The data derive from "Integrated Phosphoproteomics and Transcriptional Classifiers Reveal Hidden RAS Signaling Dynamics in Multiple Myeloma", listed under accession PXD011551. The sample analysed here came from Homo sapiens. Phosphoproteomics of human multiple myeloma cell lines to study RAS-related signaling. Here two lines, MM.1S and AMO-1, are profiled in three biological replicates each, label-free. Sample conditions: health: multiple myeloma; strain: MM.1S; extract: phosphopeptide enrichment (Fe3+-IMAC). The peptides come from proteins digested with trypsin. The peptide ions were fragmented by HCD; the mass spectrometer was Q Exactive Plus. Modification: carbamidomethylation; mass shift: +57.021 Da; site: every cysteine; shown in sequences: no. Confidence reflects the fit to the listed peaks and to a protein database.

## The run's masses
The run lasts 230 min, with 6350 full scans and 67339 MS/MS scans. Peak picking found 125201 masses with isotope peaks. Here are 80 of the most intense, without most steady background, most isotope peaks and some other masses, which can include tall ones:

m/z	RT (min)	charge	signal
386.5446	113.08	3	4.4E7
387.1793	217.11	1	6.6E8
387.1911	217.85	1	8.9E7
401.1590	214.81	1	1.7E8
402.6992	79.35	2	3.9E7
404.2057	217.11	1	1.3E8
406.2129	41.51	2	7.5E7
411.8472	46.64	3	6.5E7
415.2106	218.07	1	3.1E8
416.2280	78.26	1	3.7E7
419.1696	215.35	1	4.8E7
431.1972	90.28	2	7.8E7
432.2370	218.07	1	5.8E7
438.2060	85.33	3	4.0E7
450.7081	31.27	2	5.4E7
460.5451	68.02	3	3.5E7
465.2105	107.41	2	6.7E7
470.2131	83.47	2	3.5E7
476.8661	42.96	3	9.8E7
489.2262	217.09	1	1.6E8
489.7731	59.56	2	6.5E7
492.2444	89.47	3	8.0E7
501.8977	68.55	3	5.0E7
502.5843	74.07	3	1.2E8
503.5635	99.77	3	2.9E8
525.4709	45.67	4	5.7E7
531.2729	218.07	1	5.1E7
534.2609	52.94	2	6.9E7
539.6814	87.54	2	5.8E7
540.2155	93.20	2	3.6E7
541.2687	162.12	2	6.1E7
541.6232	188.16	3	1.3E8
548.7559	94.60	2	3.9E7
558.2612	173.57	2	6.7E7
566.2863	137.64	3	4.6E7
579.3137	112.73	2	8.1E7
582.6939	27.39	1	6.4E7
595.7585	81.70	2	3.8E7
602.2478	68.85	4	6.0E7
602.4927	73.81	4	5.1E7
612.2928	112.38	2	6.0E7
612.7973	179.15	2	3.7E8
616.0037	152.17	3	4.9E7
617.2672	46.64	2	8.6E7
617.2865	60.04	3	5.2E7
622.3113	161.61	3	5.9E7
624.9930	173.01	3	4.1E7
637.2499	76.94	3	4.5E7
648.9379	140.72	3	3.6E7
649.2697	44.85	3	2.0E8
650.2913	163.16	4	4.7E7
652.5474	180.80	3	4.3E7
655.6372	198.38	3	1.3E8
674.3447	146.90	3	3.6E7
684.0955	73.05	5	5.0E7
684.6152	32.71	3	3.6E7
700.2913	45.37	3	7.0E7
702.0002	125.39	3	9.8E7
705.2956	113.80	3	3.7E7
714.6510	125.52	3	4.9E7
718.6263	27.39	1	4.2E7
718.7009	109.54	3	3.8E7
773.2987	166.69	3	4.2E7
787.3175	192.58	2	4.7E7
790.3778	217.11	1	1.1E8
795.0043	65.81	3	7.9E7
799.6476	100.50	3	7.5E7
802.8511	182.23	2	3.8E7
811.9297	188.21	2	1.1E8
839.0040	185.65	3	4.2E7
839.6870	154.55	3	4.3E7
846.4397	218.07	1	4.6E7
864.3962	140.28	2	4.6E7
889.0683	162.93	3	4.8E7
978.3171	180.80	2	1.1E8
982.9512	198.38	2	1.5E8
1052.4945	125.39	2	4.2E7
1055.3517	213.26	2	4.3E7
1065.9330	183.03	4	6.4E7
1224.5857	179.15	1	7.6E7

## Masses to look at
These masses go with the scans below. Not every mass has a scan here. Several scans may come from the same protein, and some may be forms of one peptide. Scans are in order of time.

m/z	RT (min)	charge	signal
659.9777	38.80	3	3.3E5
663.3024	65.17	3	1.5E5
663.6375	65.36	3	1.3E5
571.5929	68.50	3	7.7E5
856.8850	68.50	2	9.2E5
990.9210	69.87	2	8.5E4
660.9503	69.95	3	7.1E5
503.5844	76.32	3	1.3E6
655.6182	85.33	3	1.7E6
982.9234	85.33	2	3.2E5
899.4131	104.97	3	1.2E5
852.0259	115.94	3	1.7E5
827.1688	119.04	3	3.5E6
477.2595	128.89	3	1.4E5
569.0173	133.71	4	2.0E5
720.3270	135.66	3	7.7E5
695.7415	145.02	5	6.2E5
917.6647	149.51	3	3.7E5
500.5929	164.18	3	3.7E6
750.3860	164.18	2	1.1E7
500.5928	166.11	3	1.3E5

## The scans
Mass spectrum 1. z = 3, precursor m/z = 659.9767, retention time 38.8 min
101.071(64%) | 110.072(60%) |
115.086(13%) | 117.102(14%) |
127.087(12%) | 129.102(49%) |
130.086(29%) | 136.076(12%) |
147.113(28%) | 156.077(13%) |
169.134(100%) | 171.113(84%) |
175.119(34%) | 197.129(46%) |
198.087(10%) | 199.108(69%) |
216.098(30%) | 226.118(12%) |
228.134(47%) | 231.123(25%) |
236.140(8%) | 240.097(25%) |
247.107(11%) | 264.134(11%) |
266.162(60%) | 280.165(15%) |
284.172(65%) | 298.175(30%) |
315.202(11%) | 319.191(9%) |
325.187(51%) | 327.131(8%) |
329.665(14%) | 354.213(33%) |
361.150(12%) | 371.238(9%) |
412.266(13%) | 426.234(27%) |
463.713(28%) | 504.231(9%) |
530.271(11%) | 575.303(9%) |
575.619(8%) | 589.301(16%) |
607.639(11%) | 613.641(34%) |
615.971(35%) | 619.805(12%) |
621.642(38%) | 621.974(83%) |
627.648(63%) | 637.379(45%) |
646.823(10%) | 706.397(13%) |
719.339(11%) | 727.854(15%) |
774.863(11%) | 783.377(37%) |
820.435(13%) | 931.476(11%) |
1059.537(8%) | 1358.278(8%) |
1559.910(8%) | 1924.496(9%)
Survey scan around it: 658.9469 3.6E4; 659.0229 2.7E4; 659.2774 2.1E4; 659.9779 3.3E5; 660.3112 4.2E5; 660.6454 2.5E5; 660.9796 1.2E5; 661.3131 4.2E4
Putative IDs:
1. TPVQYSQQQNS(ph)PQKHK (99%)
From: Proliferation marker protein Ki-67 (MKI67, P46013)
Interpreted peaks:
mz,ion
101.071,imm Q
110.072,imm H
129.102,y1-H2O
130.086,y1-NH3
136.076,imm Y
147.113,y1
171.113,a2
199.108,b2
266.162,y2-H2O
280.165,b3-H2O
284.172,y2
298.175,b3
319.191,y5^2
325.187,int(PVQ)
354.213,int(PQK)
412.266,y3
426.234,b4
589.301,b5
637.379,y5
706.397,y6-H3PO4
727.854,y12-H3PO4^2
820.435,y7-H3PO4

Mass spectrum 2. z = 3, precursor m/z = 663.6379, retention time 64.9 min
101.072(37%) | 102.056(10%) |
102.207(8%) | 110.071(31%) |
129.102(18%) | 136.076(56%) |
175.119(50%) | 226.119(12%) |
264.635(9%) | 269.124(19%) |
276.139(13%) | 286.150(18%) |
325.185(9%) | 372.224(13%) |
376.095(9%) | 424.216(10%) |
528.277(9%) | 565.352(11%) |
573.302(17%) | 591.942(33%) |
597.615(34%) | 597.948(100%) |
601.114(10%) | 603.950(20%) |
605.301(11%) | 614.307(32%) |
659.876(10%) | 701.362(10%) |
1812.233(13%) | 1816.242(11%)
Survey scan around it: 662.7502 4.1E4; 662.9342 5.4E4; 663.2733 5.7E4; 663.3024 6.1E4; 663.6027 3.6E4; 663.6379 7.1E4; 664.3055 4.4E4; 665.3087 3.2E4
Putative IDs:
1. M(ox)KTPVQYSQQQNS(ph)PQK selected as M+1 (60%)
2. M(ox)KT(ph)PVQYSQQQNSPQK selected as M+1 (15%)
3. M(ox)KTPVQYS(ph)QQQNSPQK selected as M+1 (10%)
Same sequence; the site is what is uncertain.
From: Proliferation marker protein Ki-67 (MKI67, P46013)
Interpreted peaks for the first candidate:
mz,ion
101.072,imm Q
129.102,y1-H2O
136.076,imm Y
276.139,b2
372.224,y3
573.302,b5
701.362,b6

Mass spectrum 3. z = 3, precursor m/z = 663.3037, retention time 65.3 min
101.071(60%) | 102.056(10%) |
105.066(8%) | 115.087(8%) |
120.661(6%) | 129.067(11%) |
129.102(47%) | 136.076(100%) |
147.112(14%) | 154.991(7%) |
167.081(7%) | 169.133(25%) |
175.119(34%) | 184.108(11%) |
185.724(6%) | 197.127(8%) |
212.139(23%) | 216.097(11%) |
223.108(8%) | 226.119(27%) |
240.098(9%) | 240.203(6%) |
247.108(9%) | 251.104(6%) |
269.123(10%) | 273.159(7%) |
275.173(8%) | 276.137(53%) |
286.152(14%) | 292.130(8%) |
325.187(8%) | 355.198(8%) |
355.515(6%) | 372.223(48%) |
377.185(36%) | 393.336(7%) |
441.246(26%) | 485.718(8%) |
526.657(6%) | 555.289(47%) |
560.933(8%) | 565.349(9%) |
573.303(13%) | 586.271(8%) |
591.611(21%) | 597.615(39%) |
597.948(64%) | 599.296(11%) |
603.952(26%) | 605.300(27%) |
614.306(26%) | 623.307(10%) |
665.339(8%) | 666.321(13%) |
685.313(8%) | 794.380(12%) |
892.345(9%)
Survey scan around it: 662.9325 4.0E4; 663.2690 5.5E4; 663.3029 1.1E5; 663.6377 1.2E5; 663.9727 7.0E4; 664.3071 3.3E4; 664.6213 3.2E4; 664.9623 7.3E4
Putative IDs:
1. M(ox)KTPVQYSQQQNS(ph)PQK (90%)
From: Proliferation marker protein Ki-67 (MKI67, P46013)
Interpreted peaks:
mz,ion
101.071,imm Q
129.102,y1-H2O
136.076,imm Y
147.112,y1
212.139,b2-CH4SO
275.173,y2
276.137,b2
325.187,int(PVQ)
355.198,y3-NH3
372.223,y3
377.185,b3
441.246,y4-H3PO4
555.289,b5-H2O
573.303,b5
892.345,y7-NH3

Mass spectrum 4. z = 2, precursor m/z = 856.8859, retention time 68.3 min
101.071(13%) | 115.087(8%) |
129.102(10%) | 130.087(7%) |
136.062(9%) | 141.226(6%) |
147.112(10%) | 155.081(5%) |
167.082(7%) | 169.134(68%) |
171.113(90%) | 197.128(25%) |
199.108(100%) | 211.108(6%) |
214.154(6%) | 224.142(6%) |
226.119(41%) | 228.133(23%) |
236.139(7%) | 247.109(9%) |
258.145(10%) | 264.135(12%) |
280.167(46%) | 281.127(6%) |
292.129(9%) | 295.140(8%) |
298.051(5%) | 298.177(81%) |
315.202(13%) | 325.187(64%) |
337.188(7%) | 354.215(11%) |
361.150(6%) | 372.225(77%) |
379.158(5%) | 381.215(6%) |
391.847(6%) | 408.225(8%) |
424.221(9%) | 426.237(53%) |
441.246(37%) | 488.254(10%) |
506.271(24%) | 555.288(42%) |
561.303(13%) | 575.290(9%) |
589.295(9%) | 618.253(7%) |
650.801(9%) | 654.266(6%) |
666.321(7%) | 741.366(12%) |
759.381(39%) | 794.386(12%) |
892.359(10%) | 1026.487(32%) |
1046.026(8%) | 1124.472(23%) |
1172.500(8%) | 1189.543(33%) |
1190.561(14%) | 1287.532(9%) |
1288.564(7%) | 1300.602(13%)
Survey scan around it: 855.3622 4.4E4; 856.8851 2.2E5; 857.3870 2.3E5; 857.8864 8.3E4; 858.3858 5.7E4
Against scan 1, the neutral mass is about 265.15 Da lighter. Recurring here: scan 1's b2, b3, b4, b5 and y1. Moved by the same mass: scan 1's y5 to 372.225 (y3 here).
Putative IDs:
1. TPVQYSQQQNS(ph)PQK (99%)
From: Proliferation marker protein Ki-67 (MKI67, P46013)
Interpreted peaks:
mz,ion
101.071,imm Q
129.102,y1-H2O
130.087,y1-NH3
147.112,y1
169.134,int(PV-CO)
171.113,a2
197.128,int(PV)
199.108,b2
226.119,int(PQ)
228.133,int(VQ)
258.145,y2-NH3
264.135,int(QY-CO)
280.167,b3-H2O
292.129,int(QY)
298.177,b3
325.187,int(PVQ)
354.215,y3-H2O
361.150,int(QYS-H2O)
372.225,y3
379.158,int(QYS)
408.225,b4-H2O
426.237,b4
441.246,y4-H3PO4
555.288,y5-H3PO4
561.303,a5
589.295,b5
892.359,y7-NH3
1026.487,y9-H3PO4
1124.472,y9
1189.543,y10-H3PO4
1287.532,y10

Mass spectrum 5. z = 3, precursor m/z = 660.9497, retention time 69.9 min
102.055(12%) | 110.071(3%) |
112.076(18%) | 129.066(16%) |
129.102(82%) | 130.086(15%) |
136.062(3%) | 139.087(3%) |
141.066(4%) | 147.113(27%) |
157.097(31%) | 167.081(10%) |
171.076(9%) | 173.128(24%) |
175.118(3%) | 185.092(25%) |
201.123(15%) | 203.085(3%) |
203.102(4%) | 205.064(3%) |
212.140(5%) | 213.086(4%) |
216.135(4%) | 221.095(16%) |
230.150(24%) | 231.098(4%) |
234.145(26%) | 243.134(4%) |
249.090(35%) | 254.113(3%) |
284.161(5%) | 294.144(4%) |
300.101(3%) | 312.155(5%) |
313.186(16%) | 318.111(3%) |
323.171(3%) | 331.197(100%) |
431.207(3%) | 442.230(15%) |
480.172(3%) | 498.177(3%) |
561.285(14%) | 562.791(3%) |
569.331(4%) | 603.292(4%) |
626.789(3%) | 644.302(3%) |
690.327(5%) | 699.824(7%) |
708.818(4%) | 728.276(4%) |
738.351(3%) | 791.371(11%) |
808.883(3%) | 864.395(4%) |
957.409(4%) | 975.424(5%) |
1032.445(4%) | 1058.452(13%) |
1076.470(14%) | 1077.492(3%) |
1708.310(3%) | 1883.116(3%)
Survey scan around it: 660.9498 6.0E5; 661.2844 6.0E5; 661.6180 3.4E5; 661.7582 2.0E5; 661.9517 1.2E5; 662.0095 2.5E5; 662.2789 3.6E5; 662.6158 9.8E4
Putative IDs:
1. M(ox)TSLETKTS(ph)DTETEPSK (85%)
2. M(ox)TSLETKT(ph)SDTETEPSK (5%)
Same sequence; the site is what is uncertain.
From: Proliferation marker protein Ki-67 (MKI67, P46013)
Interpreted peaks for the first candidate:
mz,ion
102.055,imm E
129.102,y1-H2O
130.086,y1-NH3
147.113,y1
157.097,y3-H2O^2
173.128,int(SL-CO)
185.092,b2-CH4SO
201.123,int(SL)
203.102,int(ET-CO)
212.140,int(TK-H2O)
213.086,int(ET-H2O)
216.135,y2-H2O
221.095,a2
230.150,int(TK)
231.098,int(ET)
234.145,y2
243.134,int(LE)
249.090,b2
313.186,y3-H2O
318.111,b3-H2O
331.197,y3
442.230,y4-H2O
561.285,y5
690.327,y6
791.371,y7
975.424,y9-H3PO4
1076.470,y10-H3PO4

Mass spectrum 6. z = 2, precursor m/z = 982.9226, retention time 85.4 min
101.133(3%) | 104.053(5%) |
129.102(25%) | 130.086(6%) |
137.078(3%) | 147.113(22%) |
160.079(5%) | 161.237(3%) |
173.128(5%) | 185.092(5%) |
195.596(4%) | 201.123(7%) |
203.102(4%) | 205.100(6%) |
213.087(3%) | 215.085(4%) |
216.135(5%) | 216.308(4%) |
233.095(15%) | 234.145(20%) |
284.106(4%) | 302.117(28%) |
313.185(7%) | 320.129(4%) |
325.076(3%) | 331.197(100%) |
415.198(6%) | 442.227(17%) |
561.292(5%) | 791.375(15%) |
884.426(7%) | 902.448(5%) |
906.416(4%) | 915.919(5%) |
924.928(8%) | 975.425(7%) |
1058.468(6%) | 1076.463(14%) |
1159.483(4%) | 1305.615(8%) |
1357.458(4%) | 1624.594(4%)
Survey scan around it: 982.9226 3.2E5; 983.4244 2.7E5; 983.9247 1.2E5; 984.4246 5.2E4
Against scan 5, the neutral mass is about 16.00 Da lighter. Shared peaks include scan 5's y1, y2, y3, y5 and y7. Shifted by that mass: scan 5's b2 to 233.095.
Putative IDs:
1. MTSLETKTS(ph)DTETEPSK (90%)
2. MTSLETKT(ph)SDTETEPSK (10%)
Same sequence; the site is what is uncertain.
From: Proliferation marker protein Ki-67 (MKI67, P46013)
Interpreted peaks for the first candidate:
mz,ion
104.053,imm M
129.102,y1-H2O
130.086,y1-NH3
147.113,y1
173.128,int(SL-CO)
185.092,int(PS)
201.123,int(SL)
205.100,a2
215.085,b2-H2O
216.135,y2-H2O
233.095,b2
234.145,y2
302.117,b3-H2O
313.185,y3-H2O
320.129,b3
331.197,y3
415.198,b4-H2O
442.227,y4-H2O
561.292,y5
791.375,y7
906.416,y8
975.425,y9-H3PO4
1076.463,y10-H3PO4
1305.615,y12-H3PO4

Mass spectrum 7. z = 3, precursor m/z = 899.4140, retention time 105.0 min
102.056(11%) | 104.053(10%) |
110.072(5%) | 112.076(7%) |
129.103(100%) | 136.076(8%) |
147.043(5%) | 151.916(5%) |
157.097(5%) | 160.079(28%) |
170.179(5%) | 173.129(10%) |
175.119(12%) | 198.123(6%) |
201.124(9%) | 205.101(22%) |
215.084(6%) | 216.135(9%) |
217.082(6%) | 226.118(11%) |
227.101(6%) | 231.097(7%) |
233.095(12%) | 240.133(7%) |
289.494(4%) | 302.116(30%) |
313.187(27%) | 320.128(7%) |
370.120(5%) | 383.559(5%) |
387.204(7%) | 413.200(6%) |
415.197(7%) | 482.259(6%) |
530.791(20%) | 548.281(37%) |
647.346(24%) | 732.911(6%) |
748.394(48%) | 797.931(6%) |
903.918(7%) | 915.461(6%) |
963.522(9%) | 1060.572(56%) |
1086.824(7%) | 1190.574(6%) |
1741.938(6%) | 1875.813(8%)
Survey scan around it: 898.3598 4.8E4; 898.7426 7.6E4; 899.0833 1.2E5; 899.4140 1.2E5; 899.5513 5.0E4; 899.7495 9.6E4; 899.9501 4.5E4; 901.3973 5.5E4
Putative IDs:
1. MTSLETKTS(ph)DTETEPSKTVSTANR selected as M+2 (25%)
2. MTSLETKTSDT(ph)ETEPSKTVSTANR selected as M+2 (15%)
3. MTSLET(ph)KTSDTETEPSKTVSTANR selected as M+2 (15%)
4. MTSLETKT(ph)SDTETEPSKTVSTANR selected as M+2 (15%)
Same sequence; the site is what is uncertain.
From: Proliferation marker protein Ki-67 (MKI67, P46013), if the peptide is right
Interpreted peaks for the first candidate:
mz,ion
102.056,imm E
104.053,imm M
173.129,int(SL-CO)
175.119,y1
198.123,int(SK-H2O)
201.124,int(SL)
205.101,a2
215.084,b2-H2O
216.135,int(SK)
217.082,int(DT)
227.101,int(EP)
231.097,int(ET)
233.095,b2
302.116,b3-H2O
313.187,int(PSK)
320.128,b3
415.197,b4-H2O
482.259,y9^2
530.791,y10^2
548.281,y5
647.346,y6
748.394,y7
963.522,y9
1060.572,y10

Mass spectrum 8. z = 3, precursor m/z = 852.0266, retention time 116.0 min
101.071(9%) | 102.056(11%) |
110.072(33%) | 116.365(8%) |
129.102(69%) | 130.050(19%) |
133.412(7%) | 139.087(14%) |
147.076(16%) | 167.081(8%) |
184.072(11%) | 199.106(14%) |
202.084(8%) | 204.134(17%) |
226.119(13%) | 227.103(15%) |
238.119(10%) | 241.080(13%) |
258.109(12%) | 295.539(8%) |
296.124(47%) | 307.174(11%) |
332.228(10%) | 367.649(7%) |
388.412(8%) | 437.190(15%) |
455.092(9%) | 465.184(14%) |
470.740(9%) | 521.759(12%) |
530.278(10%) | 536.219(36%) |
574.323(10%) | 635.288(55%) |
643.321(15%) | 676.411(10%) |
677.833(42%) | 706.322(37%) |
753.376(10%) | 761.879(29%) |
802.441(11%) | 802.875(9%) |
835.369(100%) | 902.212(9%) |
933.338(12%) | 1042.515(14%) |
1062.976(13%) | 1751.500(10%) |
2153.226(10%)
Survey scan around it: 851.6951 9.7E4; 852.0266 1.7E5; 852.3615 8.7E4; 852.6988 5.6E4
Putative IDs:
1. S(ph)GGSGHAVAEPAS(ph)PEQELDQNKGK selected as M+1 (65%)
2. SGGS(ph)GHAVAEPAS(ph)PEQELDQNKGK selected as M+1 (35%)
Same sequence; the site is what is uncertain.
From: Proliferation marker protein Ki-67 (MKI67, P46013)
Interpreted peaks for the first candidate:
mz,ion
101.071,imm Q
102.056,imm E
110.072,imm H
129.102,y1-H2O
184.072,b3-H3PO4
199.106,int(EP-CO)
202.084,int(GGS)
204.134,y2
227.103,int(EP)
258.109,int(EQ)
332.228,y3
465.184,b6-H3PO4
521.759,y9-NH3^2
530.278,y9^2
536.219,b7-H3PO4
635.288,b8-H3PO4
643.321,y11^2
677.833,y12-H3PO4^2
706.322,b9-H3PO4
761.879,y14-H3PO4^2
802.441,y7
835.369,b10-H3PO4
933.338,b10
1042.515,y9-NH3

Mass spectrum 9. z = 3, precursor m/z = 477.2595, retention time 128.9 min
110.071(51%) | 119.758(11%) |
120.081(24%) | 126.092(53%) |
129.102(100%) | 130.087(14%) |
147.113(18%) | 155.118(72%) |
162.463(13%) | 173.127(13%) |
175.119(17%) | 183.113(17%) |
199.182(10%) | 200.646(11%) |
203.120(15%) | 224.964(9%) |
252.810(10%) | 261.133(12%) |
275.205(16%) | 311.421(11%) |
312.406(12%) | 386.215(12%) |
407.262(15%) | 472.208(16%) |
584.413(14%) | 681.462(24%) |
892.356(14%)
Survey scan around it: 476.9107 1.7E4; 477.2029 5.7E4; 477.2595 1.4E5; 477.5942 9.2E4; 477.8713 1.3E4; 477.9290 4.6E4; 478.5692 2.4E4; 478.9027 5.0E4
Putative IDs:
1. S(ph)LVMHTPPVLKK (85%)
2. SLVMHT(ph)PPVLKK (10%)
Same sequence; the site is what is uncertain.
From: Proliferation marker protein Ki-67 (MKI67, P46013)
Interpreted peaks for the first candidate:
mz,ion
110.071,imm H
129.102,y1-H2O
130.087,y1-NH3
147.113,y1
183.113,b2-H3PO4
275.205,y2
407.262,int(PPVL)
472.208,b8^2
584.413,y5
681.462,y6

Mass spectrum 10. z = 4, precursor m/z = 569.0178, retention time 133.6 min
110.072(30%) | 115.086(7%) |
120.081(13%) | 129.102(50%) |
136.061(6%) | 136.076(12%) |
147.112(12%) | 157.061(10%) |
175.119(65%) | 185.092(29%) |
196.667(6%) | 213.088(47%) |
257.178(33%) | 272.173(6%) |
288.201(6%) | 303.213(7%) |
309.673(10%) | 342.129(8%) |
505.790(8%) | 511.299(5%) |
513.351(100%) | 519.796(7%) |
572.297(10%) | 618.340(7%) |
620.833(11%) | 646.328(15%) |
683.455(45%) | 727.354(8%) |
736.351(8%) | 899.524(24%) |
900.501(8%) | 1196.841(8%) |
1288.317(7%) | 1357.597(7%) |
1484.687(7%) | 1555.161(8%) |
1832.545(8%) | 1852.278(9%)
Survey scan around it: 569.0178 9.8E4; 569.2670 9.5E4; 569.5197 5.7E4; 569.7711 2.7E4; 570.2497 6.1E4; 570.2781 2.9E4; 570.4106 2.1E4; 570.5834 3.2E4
Putative IDs:
1. VSRSS(ph)FSSDPDESEGIPLKR (30%)
2. VSRS(ph)SFSSDPDESEGIPLKR (25%)
3. VS(ph)RSSFSSDPDESEGIPLKR (25%)
Same sequence; the site is what is uncertain.
From: a variant or close relative of Proliferation marker protein Ki-67 (MKI67, P46013), if the peptide is right
Interpreted peaks for the first candidate:
mz,ion
120.081,imm F
175.119,y1
185.092,int(DP-CO)
213.088,int(DP)
257.178,y4^2
303.213,y2
342.129,int(PDE)
505.790,y9-H2O^2
513.351,y4
572.297,y10^2
620.833,y11^2
646.328,b6-H3PO4
683.455,y6
899.524,y8

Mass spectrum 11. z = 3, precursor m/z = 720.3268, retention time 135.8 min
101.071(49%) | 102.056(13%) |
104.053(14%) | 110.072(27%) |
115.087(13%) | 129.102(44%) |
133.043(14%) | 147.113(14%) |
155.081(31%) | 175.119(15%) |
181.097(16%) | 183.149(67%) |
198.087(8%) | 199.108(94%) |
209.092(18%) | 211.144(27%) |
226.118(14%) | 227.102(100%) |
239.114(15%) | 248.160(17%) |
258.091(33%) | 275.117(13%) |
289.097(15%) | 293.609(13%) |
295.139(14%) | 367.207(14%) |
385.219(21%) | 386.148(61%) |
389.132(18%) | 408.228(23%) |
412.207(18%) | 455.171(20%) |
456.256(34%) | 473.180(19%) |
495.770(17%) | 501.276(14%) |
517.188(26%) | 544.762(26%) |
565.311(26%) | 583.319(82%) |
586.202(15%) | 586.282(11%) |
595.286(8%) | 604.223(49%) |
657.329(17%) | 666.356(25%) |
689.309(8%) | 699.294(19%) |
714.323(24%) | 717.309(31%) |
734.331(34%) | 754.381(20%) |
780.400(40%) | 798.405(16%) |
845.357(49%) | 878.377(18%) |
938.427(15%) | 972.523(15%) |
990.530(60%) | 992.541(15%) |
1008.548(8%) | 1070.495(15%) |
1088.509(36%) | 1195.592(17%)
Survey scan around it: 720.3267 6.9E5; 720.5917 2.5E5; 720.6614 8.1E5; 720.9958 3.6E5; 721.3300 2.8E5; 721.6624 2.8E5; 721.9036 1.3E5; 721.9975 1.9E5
Putative IDs:
1. MPCQSLQPEPINT(ph)PTHTK (95%)
From: Proliferation marker protein Ki-67 (MKI67, P46013)
Interpreted peaks:
mz,ion
101.071,imm Q
102.056,imm E
104.053,imm M
110.072,imm H
129.102,y1-H2O
133.043,imm C(cam)
147.113,y1
181.097,int(PT-H2O)
183.149,int(PI-CO)
199.108,int(PT)
209.092,int(PE-H2O)
211.144,int(PI)
226.118,int(QP)
227.102,int(PE)
239.114,int(TH)
248.160,y2
258.091,int(PC)
289.097,int(CQ)
367.207,y3-H2O
385.219,y3
386.148,int(PCQ)
389.132,b3
473.180,int(PCQS)
495.770,y9-H3PO4^2
517.188,b4
544.762,y9^2
565.311,y5-H2O
583.319,y5
586.202,b5-H2O
604.223,b5
666.356,y6-H3PO4
689.309,a6
699.294,b6-H2O
714.323,parent-H2O^3
717.309,b6
780.400,y7-H3PO4
845.357,b7
878.377,y7
990.530,y9-H3PO4
1070.495,y9-H2O
1088.509,y9

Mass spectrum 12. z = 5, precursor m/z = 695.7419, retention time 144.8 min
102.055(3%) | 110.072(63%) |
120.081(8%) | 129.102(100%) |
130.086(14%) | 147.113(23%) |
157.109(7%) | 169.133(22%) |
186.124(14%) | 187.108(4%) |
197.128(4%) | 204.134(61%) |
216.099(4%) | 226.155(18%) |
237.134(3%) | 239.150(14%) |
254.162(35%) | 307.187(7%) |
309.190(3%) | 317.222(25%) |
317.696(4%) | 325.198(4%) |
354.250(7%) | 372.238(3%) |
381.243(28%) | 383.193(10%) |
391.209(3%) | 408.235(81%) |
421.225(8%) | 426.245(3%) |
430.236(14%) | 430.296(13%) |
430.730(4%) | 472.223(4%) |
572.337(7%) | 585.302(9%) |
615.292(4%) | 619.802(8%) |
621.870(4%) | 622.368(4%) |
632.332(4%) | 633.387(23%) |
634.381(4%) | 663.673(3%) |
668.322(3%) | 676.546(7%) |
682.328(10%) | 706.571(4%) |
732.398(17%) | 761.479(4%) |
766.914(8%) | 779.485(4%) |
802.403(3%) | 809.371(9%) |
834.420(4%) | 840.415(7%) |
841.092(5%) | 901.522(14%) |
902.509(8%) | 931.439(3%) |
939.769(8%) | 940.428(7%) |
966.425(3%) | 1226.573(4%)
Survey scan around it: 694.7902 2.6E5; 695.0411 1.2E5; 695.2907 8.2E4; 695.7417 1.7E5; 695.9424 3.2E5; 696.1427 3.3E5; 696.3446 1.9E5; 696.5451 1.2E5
Putative IDs:
1. RPAT(ph)PKKPVGEVHSQFSTGHANS(ph)PCTIIIGK (70%)
2. RPAT(ph)PKKPVGEVHSQFS(ph)TGHANSPCTIIIGK (5%)
Same sequence; the site is what is uncertain.
From: Proliferation marker protein Ki-67 (MKI67, P46013), if the peptide is right
Interpreted peaks for the first candidate:
mz,ion
102.055,imm E
110.072,imm H
120.081,imm F
129.102,y1-H2O
130.086,y1-NH3
147.113,y1
169.133,int(PV-CO)
186.124,y2-H2O
187.108,y2-NH3
197.128,int(PV)
204.134,y2
216.099,int(SQ)
226.155,int(PK)
237.134,b2-NH3
254.162,b2
307.187,b3-H2O
317.222,y3
325.198,b3
354.250,int(PKK)
381.243,b7-H3PO4^2
383.193,int(PVGE)
408.235,b4-H3PO4
421.225,b7-H2O^2
430.236,b7^2
430.296,y4
472.223,int(PCTI)
572.337,b11-H3PO4^2
621.870,b12-H3PO4^2
622.368,b12-H3PO4^2 isotope
633.387,b6-H3PO4
761.479,b7-H3PO4
809.371,y15-H2O^2
901.522,y8

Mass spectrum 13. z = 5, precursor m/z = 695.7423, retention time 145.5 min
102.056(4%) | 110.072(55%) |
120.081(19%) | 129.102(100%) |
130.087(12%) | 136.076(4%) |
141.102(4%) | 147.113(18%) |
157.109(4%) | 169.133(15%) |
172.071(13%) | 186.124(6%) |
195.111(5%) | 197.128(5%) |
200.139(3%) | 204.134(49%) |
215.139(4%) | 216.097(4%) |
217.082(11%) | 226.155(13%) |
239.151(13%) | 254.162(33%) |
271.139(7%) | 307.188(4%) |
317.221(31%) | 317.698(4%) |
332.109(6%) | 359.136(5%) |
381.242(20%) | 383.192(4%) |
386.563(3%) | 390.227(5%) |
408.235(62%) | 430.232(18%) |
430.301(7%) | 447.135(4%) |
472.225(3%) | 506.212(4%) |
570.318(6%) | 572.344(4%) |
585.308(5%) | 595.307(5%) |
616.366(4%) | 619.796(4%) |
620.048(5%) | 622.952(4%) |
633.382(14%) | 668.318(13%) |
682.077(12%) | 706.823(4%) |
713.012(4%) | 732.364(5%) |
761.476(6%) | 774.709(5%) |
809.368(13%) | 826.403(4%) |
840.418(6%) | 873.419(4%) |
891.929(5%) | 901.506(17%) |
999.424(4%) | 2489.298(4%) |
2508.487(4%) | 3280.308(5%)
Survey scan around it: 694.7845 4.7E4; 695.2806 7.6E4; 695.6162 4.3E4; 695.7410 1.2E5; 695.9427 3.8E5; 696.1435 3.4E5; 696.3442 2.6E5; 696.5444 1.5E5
Putative IDs:
1. RPAT(ph)PKKPVGEVHSQFSTGHANS(ph)PCTIIIGK (70%)
2. RPAT(ph)PKKPVGEVHSQFS(ph)TGHANSPCTIIIGK (10%)
Same sequence; the site is what is uncertain.
From: Proliferation marker protein Ki-67 (MKI67, P46013), if the peptide is right
Interpreted peaks for the first candidate:
mz,ion
102.056,imm E
110.072,imm H
120.081,imm F
129.102,y1-H2O
130.087,y1-NH3
147.113,y1
169.133,int(PV-CO)
186.124,y2-H2O
197.128,int(PV)
204.134,y2
215.139,int(TI)
216.097,int(SQ)
226.155,int(PK)
254.162,b2
307.188,b3-H2O
317.221,y3
359.136,int(PCT)
381.242,b7-H3PO4^2
383.192,int(PVGE)
408.235,b4-H3PO4
430.232,b7^2
430.301,y4
472.225,int(PCTI)
506.212,b4
572.344,b11-H3PO4^2
585.308,int(PCTII)
633.382,b6-H3PO4
761.476,b7-H3PO4
809.368,y15-H2O^2
891.929,y16^2
901.506,y8

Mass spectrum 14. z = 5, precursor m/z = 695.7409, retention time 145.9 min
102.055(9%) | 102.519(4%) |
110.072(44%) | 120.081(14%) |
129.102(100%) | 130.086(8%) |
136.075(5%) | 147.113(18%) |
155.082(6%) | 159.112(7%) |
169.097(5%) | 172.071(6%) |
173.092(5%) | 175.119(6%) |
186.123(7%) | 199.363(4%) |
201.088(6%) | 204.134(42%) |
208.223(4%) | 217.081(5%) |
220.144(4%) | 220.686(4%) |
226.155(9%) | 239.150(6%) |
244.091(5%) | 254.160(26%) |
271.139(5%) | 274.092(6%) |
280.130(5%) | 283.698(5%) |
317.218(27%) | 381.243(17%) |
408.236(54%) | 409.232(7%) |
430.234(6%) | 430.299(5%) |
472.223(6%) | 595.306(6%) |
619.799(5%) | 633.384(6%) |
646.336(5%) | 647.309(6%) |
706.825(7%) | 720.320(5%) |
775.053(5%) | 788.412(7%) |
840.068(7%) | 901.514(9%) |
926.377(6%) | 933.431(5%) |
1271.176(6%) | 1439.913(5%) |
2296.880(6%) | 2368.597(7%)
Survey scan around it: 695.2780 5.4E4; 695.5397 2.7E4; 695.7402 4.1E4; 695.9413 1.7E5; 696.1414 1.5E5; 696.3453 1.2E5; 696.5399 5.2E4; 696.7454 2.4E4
Putative IDs:
1. RPAT(ph)PKKPVGEVHSQFSTGHANS(ph)PCTIIIGK (55%)
2. RPAT(ph)PKKPVGEVHS(ph)QFSTGHANSPCTIIIGK (15%)
3. RPAT(ph)PKKPVGEVHSQFS(ph)TGHANSPCTIIIGK (15%)
4. RPAT(ph)PKKPVGEVHSQFST(ph)GHANSPCTIIIGK (5%)
Same sequence; the site is what is uncertain.
From: Proliferation marker protein Ki-67 (MKI67, P46013)
Interpreted peaks for the first candidate:
mz,ion
102.055,imm E
110.072,imm H
120.081,imm F
129.102,y1-H2O
130.086,y1-NH3
147.113,y1
159.112,y3^2
169.097,int(PA)
186.123,y2-H2O
204.134,y2
226.155,int(PK)
254.160,b2
317.218,y3
381.243,b7-H3PO4^2
408.236,b4-H3PO4
430.234,b7^2
430.299,y4
472.223,int(PCTI)
633.384,b6-H3PO4
901.514,y8

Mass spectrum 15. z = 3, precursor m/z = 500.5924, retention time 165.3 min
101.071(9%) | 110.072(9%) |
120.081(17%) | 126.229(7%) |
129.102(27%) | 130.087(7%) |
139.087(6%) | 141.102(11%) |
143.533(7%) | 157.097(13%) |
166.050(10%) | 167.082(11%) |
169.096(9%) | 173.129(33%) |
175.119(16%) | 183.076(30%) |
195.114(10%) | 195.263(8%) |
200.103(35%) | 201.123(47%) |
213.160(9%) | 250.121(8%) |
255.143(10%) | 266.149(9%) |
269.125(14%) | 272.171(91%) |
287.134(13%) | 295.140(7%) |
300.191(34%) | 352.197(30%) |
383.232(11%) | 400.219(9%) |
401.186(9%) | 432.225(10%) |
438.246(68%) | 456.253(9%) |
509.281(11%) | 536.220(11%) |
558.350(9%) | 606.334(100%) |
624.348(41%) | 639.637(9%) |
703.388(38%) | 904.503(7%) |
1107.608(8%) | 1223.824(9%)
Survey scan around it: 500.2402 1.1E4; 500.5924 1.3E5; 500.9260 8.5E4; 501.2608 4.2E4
Putative IDs:
1. AQSLVISPPAPS(ph)PR (99%)
From: Proliferation marker protein Ki-67 (MKI67, P46013)
Interpreted peaks:
mz,ion
101.071,imm Q
141.102,int(PA-CO)
169.096,int(PA)
173.129,int(SL-CO)
175.119,y1
183.076,b2-NH3
195.114,int(PP)
200.103,b2
201.123,int(SL)
213.160,int(LV)
255.143,y2-NH3
266.149,int(PPA)
269.125,b3-H2O
272.171,y2
287.134,b3
300.191,int(SLV)
352.197,y7-H3PO4^2
400.219,b4
401.186,y7^2
438.246,y4-H3PO4
509.281,y5-H3PO4
536.220,y4
606.334,y6-H3PO4
703.388,y7-H3PO4

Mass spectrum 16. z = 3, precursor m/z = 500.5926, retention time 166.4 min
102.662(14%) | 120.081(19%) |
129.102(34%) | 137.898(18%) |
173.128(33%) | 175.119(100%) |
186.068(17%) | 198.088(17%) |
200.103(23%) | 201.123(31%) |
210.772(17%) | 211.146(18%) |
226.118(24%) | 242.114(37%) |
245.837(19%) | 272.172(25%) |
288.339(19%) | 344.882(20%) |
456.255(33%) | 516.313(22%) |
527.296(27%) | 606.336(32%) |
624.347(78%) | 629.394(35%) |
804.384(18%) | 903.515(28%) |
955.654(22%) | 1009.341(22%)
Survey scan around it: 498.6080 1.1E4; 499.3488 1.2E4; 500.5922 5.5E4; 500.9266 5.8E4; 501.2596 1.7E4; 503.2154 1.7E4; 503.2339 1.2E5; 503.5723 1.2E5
The same precursor as scan 15. A modification may sit on another residue here, which would move the fragments between the two sites. Shared peaks include that scan's b2, y1 and y2.
Putative IDs:
1. AQSLVIS(ph)PPAPSPR (95%)
From: Proliferation marker protein Ki-67 (MKI67, P46013)
Interpreted peaks:
mz,ion
173.128,int(SL-CO)
175.119,y1
200.103,b2
201.123,int(SL)
272.172,y2
456.255,y4
527.296,y5
606.336,y6-H2O
624.347,y6

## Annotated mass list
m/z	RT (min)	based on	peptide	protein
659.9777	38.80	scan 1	TPVQYSQQQNS(ph)PQKHK	MKI67
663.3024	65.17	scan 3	M(ox)KTPVQYSQQQNS(ph)PQK	MKI67
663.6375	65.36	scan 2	M(ox)KTPVQYSQQQNS(ph)PQK selected as M+1 (site uncertain)	MKI67
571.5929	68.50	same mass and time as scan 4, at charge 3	TPVQYSQQQNS(ph)PQK	MKI67
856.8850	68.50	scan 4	TPVQYSQQQNS(ph)PQK	MKI67
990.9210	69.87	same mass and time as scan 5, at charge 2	M(ox)TSLETKTS(ph)DTETEPSK (site uncertain)	MKI67
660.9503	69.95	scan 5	M(ox)TSLETKTS(ph)DTETEPSK (site uncertain)	MKI67
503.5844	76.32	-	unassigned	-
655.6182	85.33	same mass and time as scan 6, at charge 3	MTSLETKTS(ph)DTETEPSK (site uncertain)	MKI67
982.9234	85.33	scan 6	MTSLETKTS(ph)DTETEPSK (site uncertain)	MKI67
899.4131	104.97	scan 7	MTSLETKTS(ph)DTETEPSKTVSTANR selected as M+2 (only a guess)	MKI67, if the peptide is right
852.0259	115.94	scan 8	S(ph)GGSGHAVAEPAS(ph)PEQELDQNKGK selected as M+1 (site uncertain)	MKI67
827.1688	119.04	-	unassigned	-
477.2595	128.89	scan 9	S(ph)LVMHTPPVLKK (site uncertain)	MKI67
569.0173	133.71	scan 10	VSRSS(ph)FSSDPDESEGIPLKR (only a guess)	a variant or close relative of MKI67, if the peptide is right
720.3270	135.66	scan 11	MPCQSLQPEPINT(ph)PTHTK	MKI67
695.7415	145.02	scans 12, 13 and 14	RPAT(ph)PKKPVGEVHSQFSTGHANS(ph)PCTIIIGK (uncertain)	MKI67, if the peptide is right
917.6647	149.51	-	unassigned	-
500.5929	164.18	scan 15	AQSLVISPPAPS(ph)PR	MKI67
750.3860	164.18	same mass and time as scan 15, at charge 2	AQSLVISPPAPS(ph)PR	MKI67
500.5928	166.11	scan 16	AQSLVIS(ph)PPAPSPR	MKI67

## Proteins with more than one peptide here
- Scans 1, 2, 3, 4, 5, 6, 8, 9, 11, 14, 15 and 16: 9 peptides of Proliferation marker protein Ki-67 (MKI67, P46013). These scans cover residues 296-319, 345-362, 538-549, 573-586, 691-721, 851-867 and 1005-1022 of its 3256 residues. Scans 7, 10, 12 and 13 may belong here too.